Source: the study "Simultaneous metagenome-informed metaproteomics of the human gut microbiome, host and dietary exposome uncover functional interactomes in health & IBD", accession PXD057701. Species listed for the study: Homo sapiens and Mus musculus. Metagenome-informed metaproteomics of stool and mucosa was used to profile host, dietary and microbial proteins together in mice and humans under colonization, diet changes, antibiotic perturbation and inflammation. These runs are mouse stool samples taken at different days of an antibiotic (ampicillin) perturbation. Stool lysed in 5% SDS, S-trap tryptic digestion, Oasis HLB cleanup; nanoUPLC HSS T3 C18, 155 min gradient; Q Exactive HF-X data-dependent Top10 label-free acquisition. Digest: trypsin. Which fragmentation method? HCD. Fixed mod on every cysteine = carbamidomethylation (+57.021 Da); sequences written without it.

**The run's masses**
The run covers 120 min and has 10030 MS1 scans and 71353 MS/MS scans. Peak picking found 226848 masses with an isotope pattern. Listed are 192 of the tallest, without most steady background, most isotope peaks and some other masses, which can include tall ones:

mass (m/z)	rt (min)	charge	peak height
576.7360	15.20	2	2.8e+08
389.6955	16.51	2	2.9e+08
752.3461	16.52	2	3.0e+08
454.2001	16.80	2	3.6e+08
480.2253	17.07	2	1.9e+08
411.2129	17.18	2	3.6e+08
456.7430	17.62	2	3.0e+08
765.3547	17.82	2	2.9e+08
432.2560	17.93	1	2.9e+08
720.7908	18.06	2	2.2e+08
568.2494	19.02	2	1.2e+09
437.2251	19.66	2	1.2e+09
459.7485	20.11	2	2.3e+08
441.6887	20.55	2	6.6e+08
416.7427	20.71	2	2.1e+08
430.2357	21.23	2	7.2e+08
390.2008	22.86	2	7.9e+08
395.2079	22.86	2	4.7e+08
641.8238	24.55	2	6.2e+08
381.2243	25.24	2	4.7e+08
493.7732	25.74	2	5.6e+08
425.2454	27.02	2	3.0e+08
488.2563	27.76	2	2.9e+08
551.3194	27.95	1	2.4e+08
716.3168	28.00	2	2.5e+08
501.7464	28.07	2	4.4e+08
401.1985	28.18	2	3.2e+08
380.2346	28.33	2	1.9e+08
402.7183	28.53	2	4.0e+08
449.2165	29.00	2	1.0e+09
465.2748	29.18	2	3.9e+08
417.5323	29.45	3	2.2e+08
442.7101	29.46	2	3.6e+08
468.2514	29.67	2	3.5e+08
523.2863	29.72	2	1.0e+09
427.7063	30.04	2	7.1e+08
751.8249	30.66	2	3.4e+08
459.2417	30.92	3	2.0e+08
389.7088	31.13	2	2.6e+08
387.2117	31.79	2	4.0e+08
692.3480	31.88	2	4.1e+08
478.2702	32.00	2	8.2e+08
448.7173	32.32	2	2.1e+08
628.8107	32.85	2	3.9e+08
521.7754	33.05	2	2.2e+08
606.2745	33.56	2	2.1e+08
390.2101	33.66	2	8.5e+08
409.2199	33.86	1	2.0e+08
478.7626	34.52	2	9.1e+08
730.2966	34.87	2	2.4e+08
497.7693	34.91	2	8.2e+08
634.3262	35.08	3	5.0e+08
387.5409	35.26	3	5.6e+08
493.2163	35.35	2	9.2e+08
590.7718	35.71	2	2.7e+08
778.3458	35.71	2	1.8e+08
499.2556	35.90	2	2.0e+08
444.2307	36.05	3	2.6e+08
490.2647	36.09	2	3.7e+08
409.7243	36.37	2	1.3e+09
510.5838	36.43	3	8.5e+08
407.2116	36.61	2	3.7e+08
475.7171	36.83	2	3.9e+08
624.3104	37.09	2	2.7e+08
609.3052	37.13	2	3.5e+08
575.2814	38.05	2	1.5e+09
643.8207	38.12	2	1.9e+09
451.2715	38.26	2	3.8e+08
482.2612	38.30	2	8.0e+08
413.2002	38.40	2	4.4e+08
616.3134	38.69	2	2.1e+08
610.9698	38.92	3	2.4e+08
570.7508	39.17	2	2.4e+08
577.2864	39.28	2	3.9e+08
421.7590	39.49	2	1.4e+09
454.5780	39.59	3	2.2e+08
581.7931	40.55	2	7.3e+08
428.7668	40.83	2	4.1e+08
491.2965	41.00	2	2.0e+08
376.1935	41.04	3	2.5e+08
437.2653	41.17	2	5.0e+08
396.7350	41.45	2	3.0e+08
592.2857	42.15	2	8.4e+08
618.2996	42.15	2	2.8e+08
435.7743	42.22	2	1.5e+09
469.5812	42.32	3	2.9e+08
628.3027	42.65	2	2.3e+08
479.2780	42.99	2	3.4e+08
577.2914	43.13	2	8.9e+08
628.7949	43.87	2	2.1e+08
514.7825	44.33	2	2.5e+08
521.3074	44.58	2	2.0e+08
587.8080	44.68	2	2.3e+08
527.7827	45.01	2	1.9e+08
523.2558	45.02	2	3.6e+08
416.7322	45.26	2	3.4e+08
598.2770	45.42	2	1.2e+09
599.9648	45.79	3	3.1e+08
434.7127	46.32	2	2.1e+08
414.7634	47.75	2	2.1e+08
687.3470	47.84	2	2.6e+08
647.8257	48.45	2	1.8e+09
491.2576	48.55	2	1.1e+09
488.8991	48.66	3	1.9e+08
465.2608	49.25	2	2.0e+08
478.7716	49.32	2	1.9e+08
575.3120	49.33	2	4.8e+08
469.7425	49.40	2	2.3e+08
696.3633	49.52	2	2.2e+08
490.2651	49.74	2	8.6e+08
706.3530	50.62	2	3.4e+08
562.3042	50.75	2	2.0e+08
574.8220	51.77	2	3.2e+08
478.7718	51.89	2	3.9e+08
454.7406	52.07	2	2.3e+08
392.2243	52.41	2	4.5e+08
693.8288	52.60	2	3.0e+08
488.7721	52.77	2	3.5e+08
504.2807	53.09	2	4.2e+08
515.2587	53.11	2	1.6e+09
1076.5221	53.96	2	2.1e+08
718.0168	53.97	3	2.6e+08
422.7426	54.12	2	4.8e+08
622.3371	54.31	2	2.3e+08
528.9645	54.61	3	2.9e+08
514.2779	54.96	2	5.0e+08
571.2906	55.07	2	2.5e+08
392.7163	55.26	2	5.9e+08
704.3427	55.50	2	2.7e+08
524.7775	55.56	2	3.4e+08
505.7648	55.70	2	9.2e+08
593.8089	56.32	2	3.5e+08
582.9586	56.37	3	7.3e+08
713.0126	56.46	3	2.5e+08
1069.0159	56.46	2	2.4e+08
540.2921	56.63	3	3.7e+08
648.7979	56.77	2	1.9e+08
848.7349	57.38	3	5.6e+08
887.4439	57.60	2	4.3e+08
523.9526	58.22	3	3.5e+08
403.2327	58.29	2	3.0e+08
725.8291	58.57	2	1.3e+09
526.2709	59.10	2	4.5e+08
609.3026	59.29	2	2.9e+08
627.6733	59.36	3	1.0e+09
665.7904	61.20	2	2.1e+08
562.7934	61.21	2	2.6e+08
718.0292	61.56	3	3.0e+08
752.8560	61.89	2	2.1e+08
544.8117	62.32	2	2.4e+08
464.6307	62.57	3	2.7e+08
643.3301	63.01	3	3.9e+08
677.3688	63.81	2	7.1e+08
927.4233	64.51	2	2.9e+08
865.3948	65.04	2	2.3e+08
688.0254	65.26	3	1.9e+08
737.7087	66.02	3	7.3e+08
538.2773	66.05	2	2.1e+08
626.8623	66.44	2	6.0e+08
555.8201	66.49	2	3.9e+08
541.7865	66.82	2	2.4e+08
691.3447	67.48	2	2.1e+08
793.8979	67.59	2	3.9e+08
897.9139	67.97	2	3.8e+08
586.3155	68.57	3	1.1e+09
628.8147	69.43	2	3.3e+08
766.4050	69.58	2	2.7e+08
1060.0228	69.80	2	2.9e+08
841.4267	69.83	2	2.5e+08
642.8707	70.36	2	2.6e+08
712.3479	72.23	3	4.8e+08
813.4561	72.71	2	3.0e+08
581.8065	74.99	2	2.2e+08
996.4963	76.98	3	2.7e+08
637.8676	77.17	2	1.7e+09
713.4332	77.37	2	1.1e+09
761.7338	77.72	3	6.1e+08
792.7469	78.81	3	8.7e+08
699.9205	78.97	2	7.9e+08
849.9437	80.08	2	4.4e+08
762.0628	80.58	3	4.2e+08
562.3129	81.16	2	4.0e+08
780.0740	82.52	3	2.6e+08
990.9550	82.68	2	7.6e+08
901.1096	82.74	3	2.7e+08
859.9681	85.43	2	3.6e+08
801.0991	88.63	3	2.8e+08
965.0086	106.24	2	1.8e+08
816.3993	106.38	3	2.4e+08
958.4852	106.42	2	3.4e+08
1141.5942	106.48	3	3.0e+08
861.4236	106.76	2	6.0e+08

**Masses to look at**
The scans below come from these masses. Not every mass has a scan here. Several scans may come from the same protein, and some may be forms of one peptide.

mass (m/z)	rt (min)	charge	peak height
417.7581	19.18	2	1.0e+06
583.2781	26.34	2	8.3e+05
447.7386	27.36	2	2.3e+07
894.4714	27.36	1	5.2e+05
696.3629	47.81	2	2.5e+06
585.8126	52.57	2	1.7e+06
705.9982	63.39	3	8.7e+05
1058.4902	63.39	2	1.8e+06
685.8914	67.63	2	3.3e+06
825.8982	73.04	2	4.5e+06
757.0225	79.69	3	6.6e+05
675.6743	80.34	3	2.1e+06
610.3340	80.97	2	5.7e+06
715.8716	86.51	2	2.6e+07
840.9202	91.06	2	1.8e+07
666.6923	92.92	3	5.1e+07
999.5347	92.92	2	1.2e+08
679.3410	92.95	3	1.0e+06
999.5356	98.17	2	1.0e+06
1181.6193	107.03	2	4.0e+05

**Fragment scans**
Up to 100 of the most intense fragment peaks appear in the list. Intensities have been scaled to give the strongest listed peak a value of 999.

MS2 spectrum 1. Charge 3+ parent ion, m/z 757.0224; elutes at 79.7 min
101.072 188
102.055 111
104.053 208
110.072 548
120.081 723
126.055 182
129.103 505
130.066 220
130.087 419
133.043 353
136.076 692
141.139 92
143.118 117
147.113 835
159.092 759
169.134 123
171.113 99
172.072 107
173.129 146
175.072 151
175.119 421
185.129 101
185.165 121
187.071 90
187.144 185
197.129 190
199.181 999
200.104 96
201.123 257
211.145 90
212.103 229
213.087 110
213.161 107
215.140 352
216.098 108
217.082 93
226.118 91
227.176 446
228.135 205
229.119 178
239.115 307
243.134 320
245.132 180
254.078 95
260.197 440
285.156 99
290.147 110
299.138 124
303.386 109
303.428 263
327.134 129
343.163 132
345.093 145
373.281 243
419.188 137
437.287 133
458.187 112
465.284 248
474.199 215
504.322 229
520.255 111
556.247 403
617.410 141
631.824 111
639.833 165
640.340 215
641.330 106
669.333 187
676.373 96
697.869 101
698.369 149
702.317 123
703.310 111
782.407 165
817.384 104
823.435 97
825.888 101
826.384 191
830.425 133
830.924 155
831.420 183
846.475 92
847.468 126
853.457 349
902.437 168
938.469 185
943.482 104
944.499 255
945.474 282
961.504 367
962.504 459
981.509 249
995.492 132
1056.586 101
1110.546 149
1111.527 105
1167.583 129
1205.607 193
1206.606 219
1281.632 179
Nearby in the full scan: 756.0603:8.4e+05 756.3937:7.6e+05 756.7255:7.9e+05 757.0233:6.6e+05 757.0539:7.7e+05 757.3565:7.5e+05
Ion assignments:
175.12 → y1 +R
290.15 → y2 +D
419.19 → y3 +E
556.25 → y4 +H
669.33 → y5 +I
782.41 → y6 +L
853.46 → y7 +A
981.51 → y8 +Q
1167.58 → y9 +W
1281.63 → y10 +N
641.33 → y10++
697.87 → y11++ +I
830.92 → y14-H2O++
831.42 → y14-NH3++
945.47 → y16-NH3++
345.09 → b3-H2O
175.07 → a2
285.16 → int. GNI
101.07 → immonium Q
102.06 → immonium E
110.07 → immonium H
133.04 → immonium C(cam)
159.09 → immonium W
698.37 → y11++ isotope
Best hit: DSCNNGNIINWQALIHEDR - very strong, 99%
Protein: Pentraxin family member (Mptx2, D3YYJ7, Mus musculus)

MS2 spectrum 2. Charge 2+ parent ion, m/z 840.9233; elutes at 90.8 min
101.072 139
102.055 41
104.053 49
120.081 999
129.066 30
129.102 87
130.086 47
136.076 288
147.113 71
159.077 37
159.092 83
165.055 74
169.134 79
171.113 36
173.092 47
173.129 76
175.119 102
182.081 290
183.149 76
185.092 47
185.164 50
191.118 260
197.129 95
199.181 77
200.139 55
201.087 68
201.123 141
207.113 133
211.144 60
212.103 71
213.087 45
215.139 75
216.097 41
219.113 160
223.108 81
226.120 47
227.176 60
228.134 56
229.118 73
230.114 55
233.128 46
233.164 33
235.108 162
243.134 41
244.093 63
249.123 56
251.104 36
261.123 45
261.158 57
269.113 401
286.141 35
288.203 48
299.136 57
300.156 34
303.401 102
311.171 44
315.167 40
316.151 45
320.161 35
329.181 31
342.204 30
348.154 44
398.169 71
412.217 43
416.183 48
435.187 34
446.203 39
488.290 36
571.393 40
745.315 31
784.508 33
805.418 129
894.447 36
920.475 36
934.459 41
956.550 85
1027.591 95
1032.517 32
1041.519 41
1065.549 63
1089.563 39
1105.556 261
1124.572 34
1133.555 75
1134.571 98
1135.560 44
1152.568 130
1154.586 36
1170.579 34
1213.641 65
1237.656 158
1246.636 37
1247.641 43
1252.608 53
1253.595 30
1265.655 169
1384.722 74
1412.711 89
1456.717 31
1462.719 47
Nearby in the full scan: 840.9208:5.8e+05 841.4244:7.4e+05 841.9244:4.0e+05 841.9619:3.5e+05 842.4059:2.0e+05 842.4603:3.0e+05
Ion assignments:
182.08 → y1 +Y
269.11 → y2 +S
416.18 → y3 +F
1032.52 → y8
1133.56 → y9 +T
1246.64 → y10 +L
1462.72 → y12 +TD
219.11 → b2 +AF
320.16 → b3 +T
435.19 → b4 +D
805.42 → b7 +LTR
1065.55 → b9 +PY
1152.57 → b10 +S
1265.66 → b11 +I
1412.71 → b12 +F
251.10 → y2-H2O
398.17 → y3-H2O
1247.64 → b11-H2O
191.12 → a2
1124.57 → a10
1237.66 → a11
1384.72 → a12
173.13 → int. SI-CO
197.13 → int. LT-H2O
201.12 → int. SI
207.11 → int. FS-CO
215.14 → int. LT
229.12 → int. DL
233.13 → int. PY-CO
233.16 → int. IF-CO
235.11 → int. FS
249.12 → int. FT
261.12 → int. PY
261.16 → int. IF
348.15 → int. PYS
120.08 → immonium F
136.08 → immonium Y
Best hit: AFTDLTRPYSIFSY - very strong, 99%
Protein: Pentraxin family member (Mptx2, D3YYJ7, Mus musculus)

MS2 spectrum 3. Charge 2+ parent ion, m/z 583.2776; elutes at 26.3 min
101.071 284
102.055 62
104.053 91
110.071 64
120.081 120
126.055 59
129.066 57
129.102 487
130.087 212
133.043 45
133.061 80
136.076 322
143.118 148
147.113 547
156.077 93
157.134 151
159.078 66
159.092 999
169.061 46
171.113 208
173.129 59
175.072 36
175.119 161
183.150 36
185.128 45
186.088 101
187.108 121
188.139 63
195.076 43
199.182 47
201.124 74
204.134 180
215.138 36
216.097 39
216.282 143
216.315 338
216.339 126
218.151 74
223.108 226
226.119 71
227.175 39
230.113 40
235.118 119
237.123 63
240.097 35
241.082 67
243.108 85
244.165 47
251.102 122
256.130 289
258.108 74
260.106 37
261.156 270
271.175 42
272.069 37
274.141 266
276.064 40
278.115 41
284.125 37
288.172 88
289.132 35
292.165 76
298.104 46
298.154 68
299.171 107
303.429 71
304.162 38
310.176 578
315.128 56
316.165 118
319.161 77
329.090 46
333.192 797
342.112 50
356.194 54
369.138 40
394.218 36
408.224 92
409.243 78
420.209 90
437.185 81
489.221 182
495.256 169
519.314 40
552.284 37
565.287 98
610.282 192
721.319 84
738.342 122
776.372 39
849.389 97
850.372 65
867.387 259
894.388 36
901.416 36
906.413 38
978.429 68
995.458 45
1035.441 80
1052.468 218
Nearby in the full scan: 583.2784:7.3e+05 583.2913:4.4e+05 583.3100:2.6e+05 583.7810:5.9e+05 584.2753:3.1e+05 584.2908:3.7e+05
Ion assignments:
147.11 → y1 +K
204.13 → y2 +G
261.16 → y3 +G
408.22 → y4 +F
495.26 → y5 +S
610.28 → y6 +D
738.34 → y7 +Q
867.39 → y8 +E
1052.47 → y10 +GQ
171.11 → b2 +LG
299.17 → b3 +Q
129.10 → y1-H2O
130.09 → y1-NH3
187.11 → y2-NH3
721.32 → y7-NH3
489.22 → y9-H2O++
1035.44 → y10-NH3
143.12 → a2
271.18 → a3
315.13 → int. GQE
101.07 → immonium Q
102.06 → immonium E
120.08 → immonium F
Best hit: LGQEQDSFGGK - very strong, 99%
Protein: Pentraxin family member (Mptx2, D3YYJ7, Mus musculus)

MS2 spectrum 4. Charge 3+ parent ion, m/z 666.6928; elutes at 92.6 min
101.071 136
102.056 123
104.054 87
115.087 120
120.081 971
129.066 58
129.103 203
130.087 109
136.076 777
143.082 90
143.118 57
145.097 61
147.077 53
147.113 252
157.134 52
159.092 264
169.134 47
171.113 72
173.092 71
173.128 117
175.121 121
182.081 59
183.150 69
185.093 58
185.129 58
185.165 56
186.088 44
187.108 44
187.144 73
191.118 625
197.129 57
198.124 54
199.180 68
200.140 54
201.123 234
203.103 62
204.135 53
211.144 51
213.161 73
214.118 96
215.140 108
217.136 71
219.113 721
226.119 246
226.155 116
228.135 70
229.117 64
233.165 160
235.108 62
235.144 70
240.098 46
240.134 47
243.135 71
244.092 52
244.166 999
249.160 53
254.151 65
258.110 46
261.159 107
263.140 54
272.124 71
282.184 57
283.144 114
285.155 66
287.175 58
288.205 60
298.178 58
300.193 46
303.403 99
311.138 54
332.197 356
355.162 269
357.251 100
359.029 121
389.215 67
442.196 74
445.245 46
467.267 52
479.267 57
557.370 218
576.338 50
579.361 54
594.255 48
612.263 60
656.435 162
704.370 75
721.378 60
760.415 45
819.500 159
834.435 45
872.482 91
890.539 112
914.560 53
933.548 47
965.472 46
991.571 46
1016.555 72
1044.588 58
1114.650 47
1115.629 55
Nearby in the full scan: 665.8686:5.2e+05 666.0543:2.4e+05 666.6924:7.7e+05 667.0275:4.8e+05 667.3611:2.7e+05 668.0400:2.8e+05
Ion assignments:
147.11 → y1 +K
244.17 → y2 +P
357.25 → y3 +I
557.37 → y5 +SL
656.44 → y6 +V
819.50 → y7 +Y
890.54 → y8 +A
991.57 → y9 +T
760.42 → y14++
219.11 → b2 +AF
332.20 → b3 +I
479.27 → b4 +F
704.37 → b6 +PQ
129.10 → y1-H2O
130.09 → y1-NH3
226.16 → y2-H2O
191.12 → a2
145.10 → int. TA-CO
173.09 → int. TA
173.13 → int. SL-CO
183.15 → int. IP-CO
187.11 → int. VS
198.12 → int. PQ-CO
201.12 → int. SL
211.14 → int. IP
226.12 → int. PQ
233.17 → int. FI-CO
235.11 → int. AY
235.14 → int. YV-CO
240.10 → int. QE-H2O
258.11 → int. QE
261.16 → int. FI
263.14 → int. YV
282.18 → int. VSL-H2O
300.19 → int. VSL
355.16 → int. PQE
442.20 → int. PQES
101.07 → immonium Q
102.06 → immonium E
120.08 → immonium F
136.08 → immonium Y
Best hit: AFIFPQESSTAYVSLIPK - very strong, 99%
Protein: Pentraxin family member (Mptx2, D3YYJ7, Mus musculus)

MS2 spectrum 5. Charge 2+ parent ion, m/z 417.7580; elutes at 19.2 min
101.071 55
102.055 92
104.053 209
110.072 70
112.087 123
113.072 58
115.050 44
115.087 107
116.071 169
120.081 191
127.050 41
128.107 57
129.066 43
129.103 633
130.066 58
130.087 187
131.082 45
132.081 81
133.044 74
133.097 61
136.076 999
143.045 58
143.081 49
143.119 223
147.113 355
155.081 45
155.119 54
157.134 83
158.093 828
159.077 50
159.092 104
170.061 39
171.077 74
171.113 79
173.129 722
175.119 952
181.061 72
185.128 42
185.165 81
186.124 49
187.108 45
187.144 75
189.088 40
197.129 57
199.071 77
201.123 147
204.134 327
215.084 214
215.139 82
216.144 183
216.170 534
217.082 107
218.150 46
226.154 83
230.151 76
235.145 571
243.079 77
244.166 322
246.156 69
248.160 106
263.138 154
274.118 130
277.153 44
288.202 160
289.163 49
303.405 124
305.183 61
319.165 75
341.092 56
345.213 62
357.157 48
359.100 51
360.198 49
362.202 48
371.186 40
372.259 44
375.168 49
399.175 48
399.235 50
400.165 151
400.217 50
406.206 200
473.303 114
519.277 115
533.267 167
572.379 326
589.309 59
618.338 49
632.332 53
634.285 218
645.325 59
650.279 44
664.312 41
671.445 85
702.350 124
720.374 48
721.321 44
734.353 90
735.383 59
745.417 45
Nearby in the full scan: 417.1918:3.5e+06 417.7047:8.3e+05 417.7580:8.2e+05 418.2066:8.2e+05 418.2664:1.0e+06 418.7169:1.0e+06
Ion assignments:
147.11 → y1 +K
244.17 → y2 +P
372.26 → y3 +K
473.30 → y4 +T
572.38 → y5 +V
671.45 → y6 +V
263.14 → b2 +YV
362.20 → b3 +V
129.10 → y1-H2O
130.09 → y1-NH3
226.15 → y2-H2O
235.15 → a2
136.08 → immonium Y
Best hit: YVVTKPK - strong, 90%
Protein: Pentraxin family member (Mptx2, D3YYJ7, Mus musculus)

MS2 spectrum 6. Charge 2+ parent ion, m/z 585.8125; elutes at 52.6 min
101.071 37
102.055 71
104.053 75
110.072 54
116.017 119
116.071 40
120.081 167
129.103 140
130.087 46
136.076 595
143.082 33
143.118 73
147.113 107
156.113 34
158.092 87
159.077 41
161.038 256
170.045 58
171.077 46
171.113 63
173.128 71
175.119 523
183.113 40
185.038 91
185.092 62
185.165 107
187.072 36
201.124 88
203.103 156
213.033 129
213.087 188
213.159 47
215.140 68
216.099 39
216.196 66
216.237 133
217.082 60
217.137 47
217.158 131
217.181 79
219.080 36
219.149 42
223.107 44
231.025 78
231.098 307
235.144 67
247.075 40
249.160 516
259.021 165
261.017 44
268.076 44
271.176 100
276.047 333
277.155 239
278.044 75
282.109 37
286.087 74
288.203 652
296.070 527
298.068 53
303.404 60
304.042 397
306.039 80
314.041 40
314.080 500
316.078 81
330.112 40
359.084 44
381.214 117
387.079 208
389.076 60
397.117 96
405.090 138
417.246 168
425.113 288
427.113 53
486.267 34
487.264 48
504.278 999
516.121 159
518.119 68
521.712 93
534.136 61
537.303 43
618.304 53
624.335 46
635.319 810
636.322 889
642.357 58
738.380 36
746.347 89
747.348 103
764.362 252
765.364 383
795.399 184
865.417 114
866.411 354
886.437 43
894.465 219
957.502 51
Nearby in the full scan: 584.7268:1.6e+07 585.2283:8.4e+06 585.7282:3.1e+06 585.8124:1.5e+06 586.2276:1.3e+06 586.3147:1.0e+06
Ion assignments:
147.11 → y1 +K
381.21 → y3 +SF
537.30 → y5 +GV
624.34 → y6 +S
738.38 → y7 +N
795.40 → y8 +G
894.47 → y9 +V
277.16 → b2 +LY
129.10 → y1-H2O
130.09 → y1-NH3
249.16 → a2
120.08 → immonium F
136.08 → immonium Y
Best hit: LYVGNSGVSFK - strong, 95%
Protein: Pentraxin family member (Mptx2, D3YYJ7, Mus musculus)

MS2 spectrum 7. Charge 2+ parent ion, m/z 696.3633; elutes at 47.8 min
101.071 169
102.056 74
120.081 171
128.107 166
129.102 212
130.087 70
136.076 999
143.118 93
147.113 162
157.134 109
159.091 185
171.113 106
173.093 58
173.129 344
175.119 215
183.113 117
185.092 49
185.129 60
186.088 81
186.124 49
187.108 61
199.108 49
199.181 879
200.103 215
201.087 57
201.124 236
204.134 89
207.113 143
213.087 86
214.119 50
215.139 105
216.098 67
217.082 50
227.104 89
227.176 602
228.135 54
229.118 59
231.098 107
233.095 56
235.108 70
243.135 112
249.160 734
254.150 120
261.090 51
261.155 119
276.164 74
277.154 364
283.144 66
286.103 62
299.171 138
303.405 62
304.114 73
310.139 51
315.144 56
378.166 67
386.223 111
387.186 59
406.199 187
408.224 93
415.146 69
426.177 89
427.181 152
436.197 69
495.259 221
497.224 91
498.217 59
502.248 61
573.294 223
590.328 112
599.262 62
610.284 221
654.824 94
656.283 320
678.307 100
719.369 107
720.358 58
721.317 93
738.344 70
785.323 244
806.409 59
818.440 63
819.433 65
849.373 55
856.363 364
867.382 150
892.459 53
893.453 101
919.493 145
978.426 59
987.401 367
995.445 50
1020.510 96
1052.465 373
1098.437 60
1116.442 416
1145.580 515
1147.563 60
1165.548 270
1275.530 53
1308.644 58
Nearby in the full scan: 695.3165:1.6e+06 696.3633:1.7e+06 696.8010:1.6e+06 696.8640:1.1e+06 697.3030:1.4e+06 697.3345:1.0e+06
Compared with scan 3, the neutral mass is about 226.17 Da heavier. Recurring here: scan 3's y2, y3, y4, y5, y6, y7, y8 and y10.
Ion assignments:
147.11 → y1 +K
204.13 → y2 +G
261.16 → y3 +G
408.22 → y4 +F
495.26 → y5 +S
610.28 → y6 +D
738.34 → y7 +Q
867.38 → y8 +E
995.45 → y9 +Q
1052.47 → y10 +G
1165.55 → y11 +L
227.18 → b2 +II
129.10 → y1-H2O
130.09 → y1-NH3
186.12 → y2-H2O
187.11 → y2-NH3
721.32 → y7-NH3
849.37 → y8-H2O
978.43 → y9-NH3
199.18 → a2
299.17 → int. LGQ
101.07 → immonium Q
102.06 → immonium E
120.08 → immonium F
Best hit: IILGQEQDSFGGK - very strong, 99%
Protein: Pentraxin family member (Mptx2, D3YYJ7, Mus musculus)

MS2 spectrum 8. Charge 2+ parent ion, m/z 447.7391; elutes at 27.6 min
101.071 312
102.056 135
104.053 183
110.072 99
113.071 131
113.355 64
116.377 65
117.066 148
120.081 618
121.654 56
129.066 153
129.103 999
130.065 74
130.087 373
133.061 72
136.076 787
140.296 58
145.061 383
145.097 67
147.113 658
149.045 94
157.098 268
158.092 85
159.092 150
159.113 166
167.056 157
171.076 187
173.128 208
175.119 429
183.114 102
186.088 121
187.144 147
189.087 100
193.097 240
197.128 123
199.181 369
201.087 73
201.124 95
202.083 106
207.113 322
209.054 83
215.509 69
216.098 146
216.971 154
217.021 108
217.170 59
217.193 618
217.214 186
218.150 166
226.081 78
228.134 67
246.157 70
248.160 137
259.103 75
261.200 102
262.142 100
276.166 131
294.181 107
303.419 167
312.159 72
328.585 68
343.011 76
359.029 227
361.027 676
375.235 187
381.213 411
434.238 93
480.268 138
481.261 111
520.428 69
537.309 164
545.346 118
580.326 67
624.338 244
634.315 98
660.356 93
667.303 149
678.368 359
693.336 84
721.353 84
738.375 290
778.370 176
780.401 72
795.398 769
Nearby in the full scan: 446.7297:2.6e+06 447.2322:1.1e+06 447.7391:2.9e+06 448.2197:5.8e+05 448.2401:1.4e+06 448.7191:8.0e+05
Against scan 6, the neutral mass is about 276.15 Da lighter. Recurring here: that scan's y1, y3, y5, y6, y7 and y8.
Ion assignments:
147.11 → y1 +K
294.18 → y2 +F
381.21 → y3 +S
537.31 → y5 +GV
624.34 → y6 +S
738.38 → y7 +N
795.40 → y8 +G
157.10 → b2 +VG
130.09 → y1-NH3
721.35 → y7-NH3
778.37 → y8-NH3
129.10 → a2
259.10 → int. GNS
120.08 → immonium F
Best hit: VGNSGVSFK - very strong, 99%
Protein: Pentraxin family member (Mptx2, D3YYJ7, Mus musculus)

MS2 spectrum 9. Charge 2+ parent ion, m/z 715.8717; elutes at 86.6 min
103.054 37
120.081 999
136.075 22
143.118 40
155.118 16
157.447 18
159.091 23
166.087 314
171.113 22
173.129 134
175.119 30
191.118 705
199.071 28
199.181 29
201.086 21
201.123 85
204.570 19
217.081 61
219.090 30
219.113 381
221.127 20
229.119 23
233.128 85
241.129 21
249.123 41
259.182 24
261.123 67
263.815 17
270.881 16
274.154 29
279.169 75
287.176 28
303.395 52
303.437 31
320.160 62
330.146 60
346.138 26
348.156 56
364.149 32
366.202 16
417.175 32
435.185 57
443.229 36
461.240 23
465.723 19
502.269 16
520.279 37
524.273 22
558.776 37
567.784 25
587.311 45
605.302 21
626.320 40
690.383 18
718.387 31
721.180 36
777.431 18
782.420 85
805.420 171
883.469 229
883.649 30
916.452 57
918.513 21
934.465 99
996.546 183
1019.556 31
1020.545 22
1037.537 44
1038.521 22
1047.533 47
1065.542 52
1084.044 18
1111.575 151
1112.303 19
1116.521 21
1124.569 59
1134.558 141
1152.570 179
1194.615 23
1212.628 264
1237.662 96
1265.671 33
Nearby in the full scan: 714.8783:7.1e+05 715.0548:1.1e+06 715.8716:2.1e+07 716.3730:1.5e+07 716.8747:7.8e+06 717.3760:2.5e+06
Compared with scan 2, the neutral mass is about 250.10 Da lighter. The peaks in common include that scan's b2, b3, b4, b7, b9, b10 and b11. Shifted by that mass: that scan's y8 to 782.42 (y6 here), y9 to 883.47 (y7 here), y10 to 996.55 (y8 here), y12 to 1212.63 (y10 here).
Ion assignments:
166.09 → y1 +F
279.17 → y2 +I
366.20 → y3 +S
626.32 → y5 +PY
782.42 → y6 +R
883.47 → y7 +T
996.55 → y8 +L
1111.58 → y9 +D
1212.63 → y10 +T
219.11 → b2 +AF
320.16 → b3 +T
435.19 → b4 +D
805.42 → b7 +LTR
1065.54 → b9 +PY
1152.57 → b10 +S
1265.67 → b11 +I
1194.62 → y10-H2O
417.18 → b4-H2O
443.23 → b8-NH3++
1047.53 → b9-H2O
524.27 → b9-H2O++
1134.56 → b10-H2O
567.78 → b10-H2O++
191.12 → a2
777.43 → a7
1037.54 → a9
1124.57 → a10
1237.66 → a11
173.13 → int. SI-CO
199.07 → int. TD-H2O
201.12 → int. SI
217.08 → int. TD
221.13 → int. FT-CO
229.12 → int. DL
233.13 → int. PY-CO
249.12 → int. FT
261.12 → int. PY
330.15 → int. PYS-H2O
346.14 → int. FTD-H2O
348.16 → int. PYS
364.15 → int. FTD
461.24 → int. PYSI
120.08 → immonium F
136.08 → immonium Y
Best hit: AFTDLTRPYSIF - very strong, 99%
Protein: Pentraxin family member (Mptx2, D3YYJ7, Mus musculus)

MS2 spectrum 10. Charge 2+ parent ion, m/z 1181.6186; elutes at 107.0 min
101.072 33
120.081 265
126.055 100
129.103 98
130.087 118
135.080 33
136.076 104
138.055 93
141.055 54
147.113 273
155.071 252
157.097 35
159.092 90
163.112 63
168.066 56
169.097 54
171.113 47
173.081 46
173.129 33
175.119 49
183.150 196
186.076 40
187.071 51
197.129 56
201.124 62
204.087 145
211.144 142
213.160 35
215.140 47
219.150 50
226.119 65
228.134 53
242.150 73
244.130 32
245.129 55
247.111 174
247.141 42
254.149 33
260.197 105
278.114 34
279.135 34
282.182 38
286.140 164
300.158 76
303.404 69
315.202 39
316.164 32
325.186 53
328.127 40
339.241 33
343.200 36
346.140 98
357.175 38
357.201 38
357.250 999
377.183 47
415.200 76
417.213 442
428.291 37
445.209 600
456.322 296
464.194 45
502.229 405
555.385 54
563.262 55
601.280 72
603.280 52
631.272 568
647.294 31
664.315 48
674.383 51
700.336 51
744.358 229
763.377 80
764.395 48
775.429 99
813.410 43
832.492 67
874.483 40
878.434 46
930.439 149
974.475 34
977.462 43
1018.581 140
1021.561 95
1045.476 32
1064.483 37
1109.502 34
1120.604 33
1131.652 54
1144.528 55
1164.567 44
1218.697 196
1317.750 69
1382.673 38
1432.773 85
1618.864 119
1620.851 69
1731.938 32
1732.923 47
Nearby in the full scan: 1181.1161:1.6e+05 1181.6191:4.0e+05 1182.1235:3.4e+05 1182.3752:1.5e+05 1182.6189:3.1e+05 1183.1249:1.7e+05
Ion assignments:
147.11 → y1 +K
260.20 → y2 +I
357.25 → y3 +P
456.32 → y4 +V
555.39 → y5 +V
832.49 → y7 +NY
1018.58 → y8 +W
1131.65 → y9 +L
1218.70 → y10 +S
1317.75 → y11 +V
1432.77 → y12 +D
1618.86 → y13 +W
1731.94 → y14 +I
346.14 → b3 +[-17.0265]-QSF
445.21 → b4 +V
502.23 → b5 +G
631.27 → b6 +E
744.36 → b7 +I
930.44 → b8 +W
1045.48 → b9 +D
1144.53 → b10 +V
129.10 → y1-H2O
130.09 → y1-NH3
339.24 → y3-H2O
328.13 → b3-H2O
417.21 → a4
603.28 → a6
157.10 → int. VG
173.13 → int. SL-CO
183.15 → int. PI-CO
187.07 → int. GE
197.13 → int. VP
201.12 → int. SL
211.14 → int. PI
278.11 → int. NY
286.14 → int. VGE
300.16 → int. GEI
377.18 → int. NYV
415.20 → int. IWD
464.19 → int. WNY
563.26 → int. WNYV
101.07 → immonium Q
120.08 → immonium F
136.08 → immonium Y
159.09 → immonium W
Best hit: [-17.0265]-QSFVGEIWDVSLWNYVVPIK - very strong, 99%
Protein: Pentraxin family member (Mptx2, D3YYJ7, Mus musculus)

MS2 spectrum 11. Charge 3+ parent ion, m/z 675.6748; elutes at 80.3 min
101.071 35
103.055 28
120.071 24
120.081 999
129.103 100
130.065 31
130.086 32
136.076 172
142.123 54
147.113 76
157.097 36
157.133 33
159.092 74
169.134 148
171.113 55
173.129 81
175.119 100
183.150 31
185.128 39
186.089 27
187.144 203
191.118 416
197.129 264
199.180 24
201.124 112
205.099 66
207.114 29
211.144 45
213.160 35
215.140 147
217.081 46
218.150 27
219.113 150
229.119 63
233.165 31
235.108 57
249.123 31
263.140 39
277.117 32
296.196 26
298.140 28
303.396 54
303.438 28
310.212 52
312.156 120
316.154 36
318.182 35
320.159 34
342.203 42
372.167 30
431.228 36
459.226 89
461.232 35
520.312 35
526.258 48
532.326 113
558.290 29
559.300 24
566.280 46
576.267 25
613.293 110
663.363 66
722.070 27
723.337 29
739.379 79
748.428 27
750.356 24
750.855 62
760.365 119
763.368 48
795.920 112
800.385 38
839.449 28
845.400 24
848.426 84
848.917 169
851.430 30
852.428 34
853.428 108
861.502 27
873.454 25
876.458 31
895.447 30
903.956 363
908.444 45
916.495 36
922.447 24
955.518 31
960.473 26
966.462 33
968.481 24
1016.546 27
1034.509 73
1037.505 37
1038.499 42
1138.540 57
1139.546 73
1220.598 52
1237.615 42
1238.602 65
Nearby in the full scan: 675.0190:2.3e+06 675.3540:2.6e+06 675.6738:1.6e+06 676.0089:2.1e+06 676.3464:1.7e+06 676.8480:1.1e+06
Relative to scan 2, the neutral mass is about 344.17 Da heavier. Shared peaks include that scan's b2 and b3. Shifted by that mass: scan 2's y1 to 526.26 (y4 here), y2 to 613.29 (y5 here), y3 to 760.37 (y6 here).
Ion assignments:
175.12 → y1 +R
526.26 → y4 +YST
613.29 → y5 +S
760.37 → y6 +F
873.45 → y7 +I
960.47 → y8 +S
1220.60 → y10 +PY
739.38 → y12++ +TR
795.92 → y13++ +L
853.43 → y14++ +D
903.96 → y15++ +T
219.11 → b2 +AF
320.16 → b3 +T
298.14 → y5-H2O++
372.17 → y6-NH3++
895.45 → y15-NH3++
968.48 → y16-H2O++
191.12 → a2
173.13 → int. SI-CO
201.12 → int. SI
207.11 → int. FS-CO
217.08 → int. TD
229.12 → int. DL
235.11 → int. FS
249.12 → int. FT
120.08 → immonium F
136.08 → immonium Y
Best hit: AFTDLTRPYSIFSYSTR - very strong, 99%
Protein: Pentraxin family member (Mptx2, D3YYJ7, Mus musculus)
Likely interfering peptide: ITLPVDFVTADKFDENAK, charge 3, m/z 675.02; its peaks: y1 147.11, b2 215.14, y2 218.15, y5 576.27, y6 723.34, y7 851.43, y10 1138.54, y11 1237.62

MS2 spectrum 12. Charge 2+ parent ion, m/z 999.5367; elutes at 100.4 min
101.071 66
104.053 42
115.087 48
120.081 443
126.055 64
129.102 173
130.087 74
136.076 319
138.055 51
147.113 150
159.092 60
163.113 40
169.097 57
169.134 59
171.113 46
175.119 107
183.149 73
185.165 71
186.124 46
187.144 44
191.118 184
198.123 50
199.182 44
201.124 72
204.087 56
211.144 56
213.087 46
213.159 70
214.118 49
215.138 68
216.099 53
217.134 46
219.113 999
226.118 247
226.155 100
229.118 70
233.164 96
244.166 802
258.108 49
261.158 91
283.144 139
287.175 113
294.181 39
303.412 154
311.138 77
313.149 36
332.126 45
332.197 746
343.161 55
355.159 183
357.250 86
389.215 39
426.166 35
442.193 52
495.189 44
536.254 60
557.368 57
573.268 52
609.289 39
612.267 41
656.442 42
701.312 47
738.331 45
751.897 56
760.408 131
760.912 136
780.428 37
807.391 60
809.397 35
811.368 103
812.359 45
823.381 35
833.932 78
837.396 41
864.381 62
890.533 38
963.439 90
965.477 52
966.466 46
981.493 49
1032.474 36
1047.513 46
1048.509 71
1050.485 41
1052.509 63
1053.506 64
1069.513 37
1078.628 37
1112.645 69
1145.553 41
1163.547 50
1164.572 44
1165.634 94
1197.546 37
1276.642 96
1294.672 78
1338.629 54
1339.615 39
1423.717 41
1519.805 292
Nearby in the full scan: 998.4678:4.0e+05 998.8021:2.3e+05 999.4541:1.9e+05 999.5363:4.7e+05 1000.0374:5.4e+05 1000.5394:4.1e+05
The same neutral mass as scan 4, in a different charge state, but 8 min later. The peaks in common include that scan's b3, y1, y2, y3, y5, y6, y8 and y14++.
Ion assignments:
147.11 → y1 +K
244.17 → y2 +P
357.25 → y3 +I
557.37 → y5 +SL
656.44 → y6 +V
890.53 → y8 +AY
1078.63 → y10 +ST
1165.63 → y11 +S
1294.67 → y12 +E
1519.81 → y14 +PQ
760.41 → y14++
833.93 → y15++ +F
219.11 → b2 +AF
332.20 → b3 +I
129.10 → y1-H2O
130.09 → y1-NH3
226.16 → y2-H2O
751.90 → y14-NH3++
191.12 → a2
183.15 → int. IP-CO
198.12 → int. PQ-CO
201.12 → int. SL
211.14 → int. IP
226.12 → int. PQ
233.16 → int. FI-CO
258.11 → int. QE
261.16 → int. FI
355.16 → int. PQE
442.19 → int. PQES
101.07 → immonium Q
120.08 → immonium F
136.08 → immonium Y
760.91 → y14++ isotope
Best hit: AFIFPQESSTAYVSLIPK - very strong, 99%
Protein: Pentraxin family member (Mptx2, D3YYJ7, Mus musculus)
Likely interfering peptide: YFDSFGDLSSASAIM[+15.9949]GNAK, charge 2, m/z 998.95; its peaks: b2 311.14, y4 389.22, b3 426.17, y5 536.25, y10 965.48, y11 1052.51

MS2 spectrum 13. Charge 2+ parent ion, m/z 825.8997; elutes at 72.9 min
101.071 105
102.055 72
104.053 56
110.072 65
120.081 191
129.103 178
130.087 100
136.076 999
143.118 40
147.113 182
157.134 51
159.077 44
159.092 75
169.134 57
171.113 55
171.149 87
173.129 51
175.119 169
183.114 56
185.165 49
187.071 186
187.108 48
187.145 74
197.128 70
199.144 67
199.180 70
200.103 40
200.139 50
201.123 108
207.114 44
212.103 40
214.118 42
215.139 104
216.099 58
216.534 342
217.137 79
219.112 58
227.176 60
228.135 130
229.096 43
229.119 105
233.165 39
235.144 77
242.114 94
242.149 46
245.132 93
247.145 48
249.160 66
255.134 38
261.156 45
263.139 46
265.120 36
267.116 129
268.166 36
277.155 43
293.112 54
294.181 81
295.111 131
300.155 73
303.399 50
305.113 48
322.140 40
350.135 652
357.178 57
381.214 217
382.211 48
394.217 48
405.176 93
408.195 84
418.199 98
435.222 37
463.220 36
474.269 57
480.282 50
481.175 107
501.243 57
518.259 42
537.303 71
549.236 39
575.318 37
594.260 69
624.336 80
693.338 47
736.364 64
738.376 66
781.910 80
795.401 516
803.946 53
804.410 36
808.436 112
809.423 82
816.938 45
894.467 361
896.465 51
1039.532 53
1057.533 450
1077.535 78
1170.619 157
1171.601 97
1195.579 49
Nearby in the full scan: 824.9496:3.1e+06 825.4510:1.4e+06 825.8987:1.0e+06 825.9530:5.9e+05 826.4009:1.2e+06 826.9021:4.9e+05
Against scan 6, this peptide measures about 480.17 Da heavier. Shared peaks include that scan's y1, y3, y5, y6, y7, y8 and y9.
Ion assignments:
147.11 → y1 +K
294.18 → y2 +F
381.21 → y3 +S
480.28 → y4 +V
537.30 → y5 +G
624.34 → y6 +S
738.38 → y7 +N
795.40 → y8 +G
894.47 → y9 +V
1057.53 → y10 +Y
1170.62 → y11 +L
187.07 → b2 +GE
350.14 → b3 +Y
481.18 → b4 +M
594.26 → b5 +L
129.10 → y1-H2O
130.09 → y1-NH3
277.16 → y2-NH3
159.08 → a2
322.14 → a3
187.11 → int. VS
217.14 → int. ML-CO
235.14 → int. YV-CO
245.13 → int. ML
263.14 → int. YV
265.12 → int. EY-CO
267.12 → int. YM-CO
293.11 → int. EY
295.11 → int. YM
408.20 → int. YML
102.06 → immonium E
104.05 → immonium M
120.08 → immonium F
136.08 → immonium Y
Best hit: GEYMLYVGNSGVSFK - very strong, 99%
Protein: Pentraxin family member (Mptx2, D3YYJ7, Mus musculus)

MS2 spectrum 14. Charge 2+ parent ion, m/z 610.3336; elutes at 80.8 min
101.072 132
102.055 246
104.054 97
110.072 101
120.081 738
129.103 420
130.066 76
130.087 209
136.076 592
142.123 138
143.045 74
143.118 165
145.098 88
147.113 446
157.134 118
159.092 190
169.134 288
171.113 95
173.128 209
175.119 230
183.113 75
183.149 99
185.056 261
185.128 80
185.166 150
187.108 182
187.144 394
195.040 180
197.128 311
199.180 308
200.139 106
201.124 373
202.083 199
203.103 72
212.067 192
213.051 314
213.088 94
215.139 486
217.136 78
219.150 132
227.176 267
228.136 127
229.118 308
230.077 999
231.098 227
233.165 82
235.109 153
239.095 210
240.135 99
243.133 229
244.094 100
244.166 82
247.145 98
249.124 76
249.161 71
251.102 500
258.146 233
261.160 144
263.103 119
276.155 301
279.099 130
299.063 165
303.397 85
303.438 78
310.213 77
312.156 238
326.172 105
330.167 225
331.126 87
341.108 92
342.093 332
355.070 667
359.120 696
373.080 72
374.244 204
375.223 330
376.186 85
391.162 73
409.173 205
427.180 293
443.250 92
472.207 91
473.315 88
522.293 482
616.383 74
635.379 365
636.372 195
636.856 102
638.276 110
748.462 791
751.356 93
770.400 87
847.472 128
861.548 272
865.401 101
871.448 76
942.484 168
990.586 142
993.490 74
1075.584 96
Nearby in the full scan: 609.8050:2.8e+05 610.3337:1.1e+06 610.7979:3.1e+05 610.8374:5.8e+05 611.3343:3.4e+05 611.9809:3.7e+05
Ion assignments:
147.11 → y1 +K
276.16 → y2 +E
375.22 → y3 +V
522.29 → y4 +F
635.38 → y5 +L
748.46 → y6 +L
861.55 → y7 +I
990.59 → y8 +E
230.08 → b2 +DN
359.12 → b3 +E
472.21 → b4 +I
129.10 → y1-H2O
130.09 → y1-NH3
258.15 → y2-H2O
212.07 → b2-H2O
213.05 → b2-NH3
341.11 → b3-H2O
342.09 → b3-NH3
202.08 → a2
331.13 → a3
374.24 → int. LLF
376.19 → int. FVE
473.32 → int. LLFV
102.06 → immonium E
120.08 → immonium F
Best hit: DNEILLFVEK - very strong, 99%
Protein: Pentraxin family member (Mptx2, D3YYJ7, Mus musculus)

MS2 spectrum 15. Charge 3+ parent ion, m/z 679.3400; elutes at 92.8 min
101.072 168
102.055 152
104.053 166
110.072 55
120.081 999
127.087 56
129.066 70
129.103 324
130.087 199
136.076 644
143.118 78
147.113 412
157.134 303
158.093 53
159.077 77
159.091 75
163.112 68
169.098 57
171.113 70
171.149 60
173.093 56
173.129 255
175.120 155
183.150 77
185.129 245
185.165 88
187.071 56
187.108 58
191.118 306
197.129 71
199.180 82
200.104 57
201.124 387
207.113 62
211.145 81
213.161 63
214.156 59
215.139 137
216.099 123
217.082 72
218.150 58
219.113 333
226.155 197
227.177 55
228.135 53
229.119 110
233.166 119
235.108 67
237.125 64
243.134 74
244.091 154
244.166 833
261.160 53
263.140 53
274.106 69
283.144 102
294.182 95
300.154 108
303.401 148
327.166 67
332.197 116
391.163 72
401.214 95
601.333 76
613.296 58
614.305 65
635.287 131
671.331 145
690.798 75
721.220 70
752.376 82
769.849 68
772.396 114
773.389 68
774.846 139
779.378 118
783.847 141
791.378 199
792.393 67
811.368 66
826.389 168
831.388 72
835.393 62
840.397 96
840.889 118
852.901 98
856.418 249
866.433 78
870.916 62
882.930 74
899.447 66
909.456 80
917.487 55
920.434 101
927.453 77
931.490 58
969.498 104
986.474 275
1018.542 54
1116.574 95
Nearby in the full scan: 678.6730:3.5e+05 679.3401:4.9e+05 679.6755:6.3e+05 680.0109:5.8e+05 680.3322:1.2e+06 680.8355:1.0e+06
Ion assignments: -
Best hit: none found

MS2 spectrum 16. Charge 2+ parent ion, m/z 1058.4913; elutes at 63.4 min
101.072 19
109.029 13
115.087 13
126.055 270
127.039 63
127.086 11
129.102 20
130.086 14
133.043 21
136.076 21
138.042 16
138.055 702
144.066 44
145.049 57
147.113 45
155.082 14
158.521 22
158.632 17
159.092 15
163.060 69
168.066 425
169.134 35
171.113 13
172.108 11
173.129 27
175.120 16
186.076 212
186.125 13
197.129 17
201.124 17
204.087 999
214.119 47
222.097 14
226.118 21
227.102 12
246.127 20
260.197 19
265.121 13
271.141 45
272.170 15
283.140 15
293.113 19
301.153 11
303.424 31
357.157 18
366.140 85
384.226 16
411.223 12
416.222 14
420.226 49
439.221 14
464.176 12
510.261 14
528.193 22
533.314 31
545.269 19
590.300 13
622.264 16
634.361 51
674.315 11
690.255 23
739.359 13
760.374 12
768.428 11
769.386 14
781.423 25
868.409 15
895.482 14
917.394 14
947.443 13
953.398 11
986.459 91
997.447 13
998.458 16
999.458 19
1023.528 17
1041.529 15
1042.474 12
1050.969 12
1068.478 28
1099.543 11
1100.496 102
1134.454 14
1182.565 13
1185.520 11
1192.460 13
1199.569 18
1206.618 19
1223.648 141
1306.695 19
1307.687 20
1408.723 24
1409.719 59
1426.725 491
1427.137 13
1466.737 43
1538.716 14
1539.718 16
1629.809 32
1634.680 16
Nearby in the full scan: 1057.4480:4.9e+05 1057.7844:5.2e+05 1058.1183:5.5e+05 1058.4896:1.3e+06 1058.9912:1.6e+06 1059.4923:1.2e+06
Ion assignments:
147.11 → y1 +K
260.20 → y2 +I
420.23 → y3 +C
533.31 → y4 +L
634.36 → y5 +T
781.42 → y6 +F
895.48 → y7 +N
1023.53 → y8 +Q
201.12 → b2 +SL
590.30 → b5 +QNF
129.10 → y1-H2O
130.09 → y1-NH3
674.32 → b6-NH3
947.44 → b8-NH3
173.13 → a2
138.06 → HexNAc fragment oxonium
144.07 → HexNAc fragment oxonium
168.07 → HexNAc-2H2O oxonium
186.08 → HexNAc-H2O oxonium
204.09 → HexNAc oxonium
366.14 → HexHexNAc oxonium
528.19 → Hex2HexNAc oxonium
1223.65 → Y0
1426.73 → Y1
1629.81 → Y2
101.07 → immonium Q
133.04 → immonium C(cam)
Best hit: SLQN[+892.3172]FTLCIK - strong, 90%
Protein: Pentraxin family member (Mptx2, D3YYJ7, Mus musculus)

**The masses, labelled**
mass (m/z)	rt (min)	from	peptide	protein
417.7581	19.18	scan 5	YVVTKPK	Mptx2
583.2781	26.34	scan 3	LGQEQDSFGGK	Mptx2
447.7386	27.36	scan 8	VGNSGVSFK	Mptx2
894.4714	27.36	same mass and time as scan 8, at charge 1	VGNSGVSFK	Mptx2
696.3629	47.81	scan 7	IILGQEQDSFGGK	Mptx2
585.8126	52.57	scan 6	LYVGNSGVSFK	Mptx2
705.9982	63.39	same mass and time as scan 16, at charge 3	SLQN[+892.3172]FTLCIK	Mptx2
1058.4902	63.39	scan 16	SLQN[+892.3172]FTLCIK	Mptx2
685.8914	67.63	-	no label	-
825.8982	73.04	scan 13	GEYMLYVGNSGVSFK	Mptx2
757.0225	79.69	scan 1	DSCNNGNIINWQALIHEDR	Mptx2
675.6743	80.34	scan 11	AFTDLTRPYSIFSYSTR	Mptx2
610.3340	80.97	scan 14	DNEILLFVEK	Mptx2
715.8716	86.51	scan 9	AFTDLTRPYSIF	Mptx2
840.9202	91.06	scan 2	AFTDLTRPYSIFSY	Mptx2
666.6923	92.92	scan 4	AFIFPQESSTAYVSLIPK	Mptx2
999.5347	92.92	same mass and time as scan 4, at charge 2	AFIFPQESSTAYVSLIPK	Mptx2
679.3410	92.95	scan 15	no label	-
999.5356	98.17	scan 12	AFIFPQESSTAYVSLIPK	Mptx2
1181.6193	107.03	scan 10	[-17.0265]-QSFVGEIWDVSLWNYVVPIK	Mptx2

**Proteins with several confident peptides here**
- Scans 1, 2, 3, 4, 5, 6, 7, 8, 9, 10, 11, 12, 13, 14 and 16: 14 peptides of Pentraxin family member (Mptx2, D3YYJ7, Mus musculus). These scans cover residues 27-44, 48-74, 77-86, 88-102, 150-162, 167-186, 190-208 and 210-216 of its 219 residues.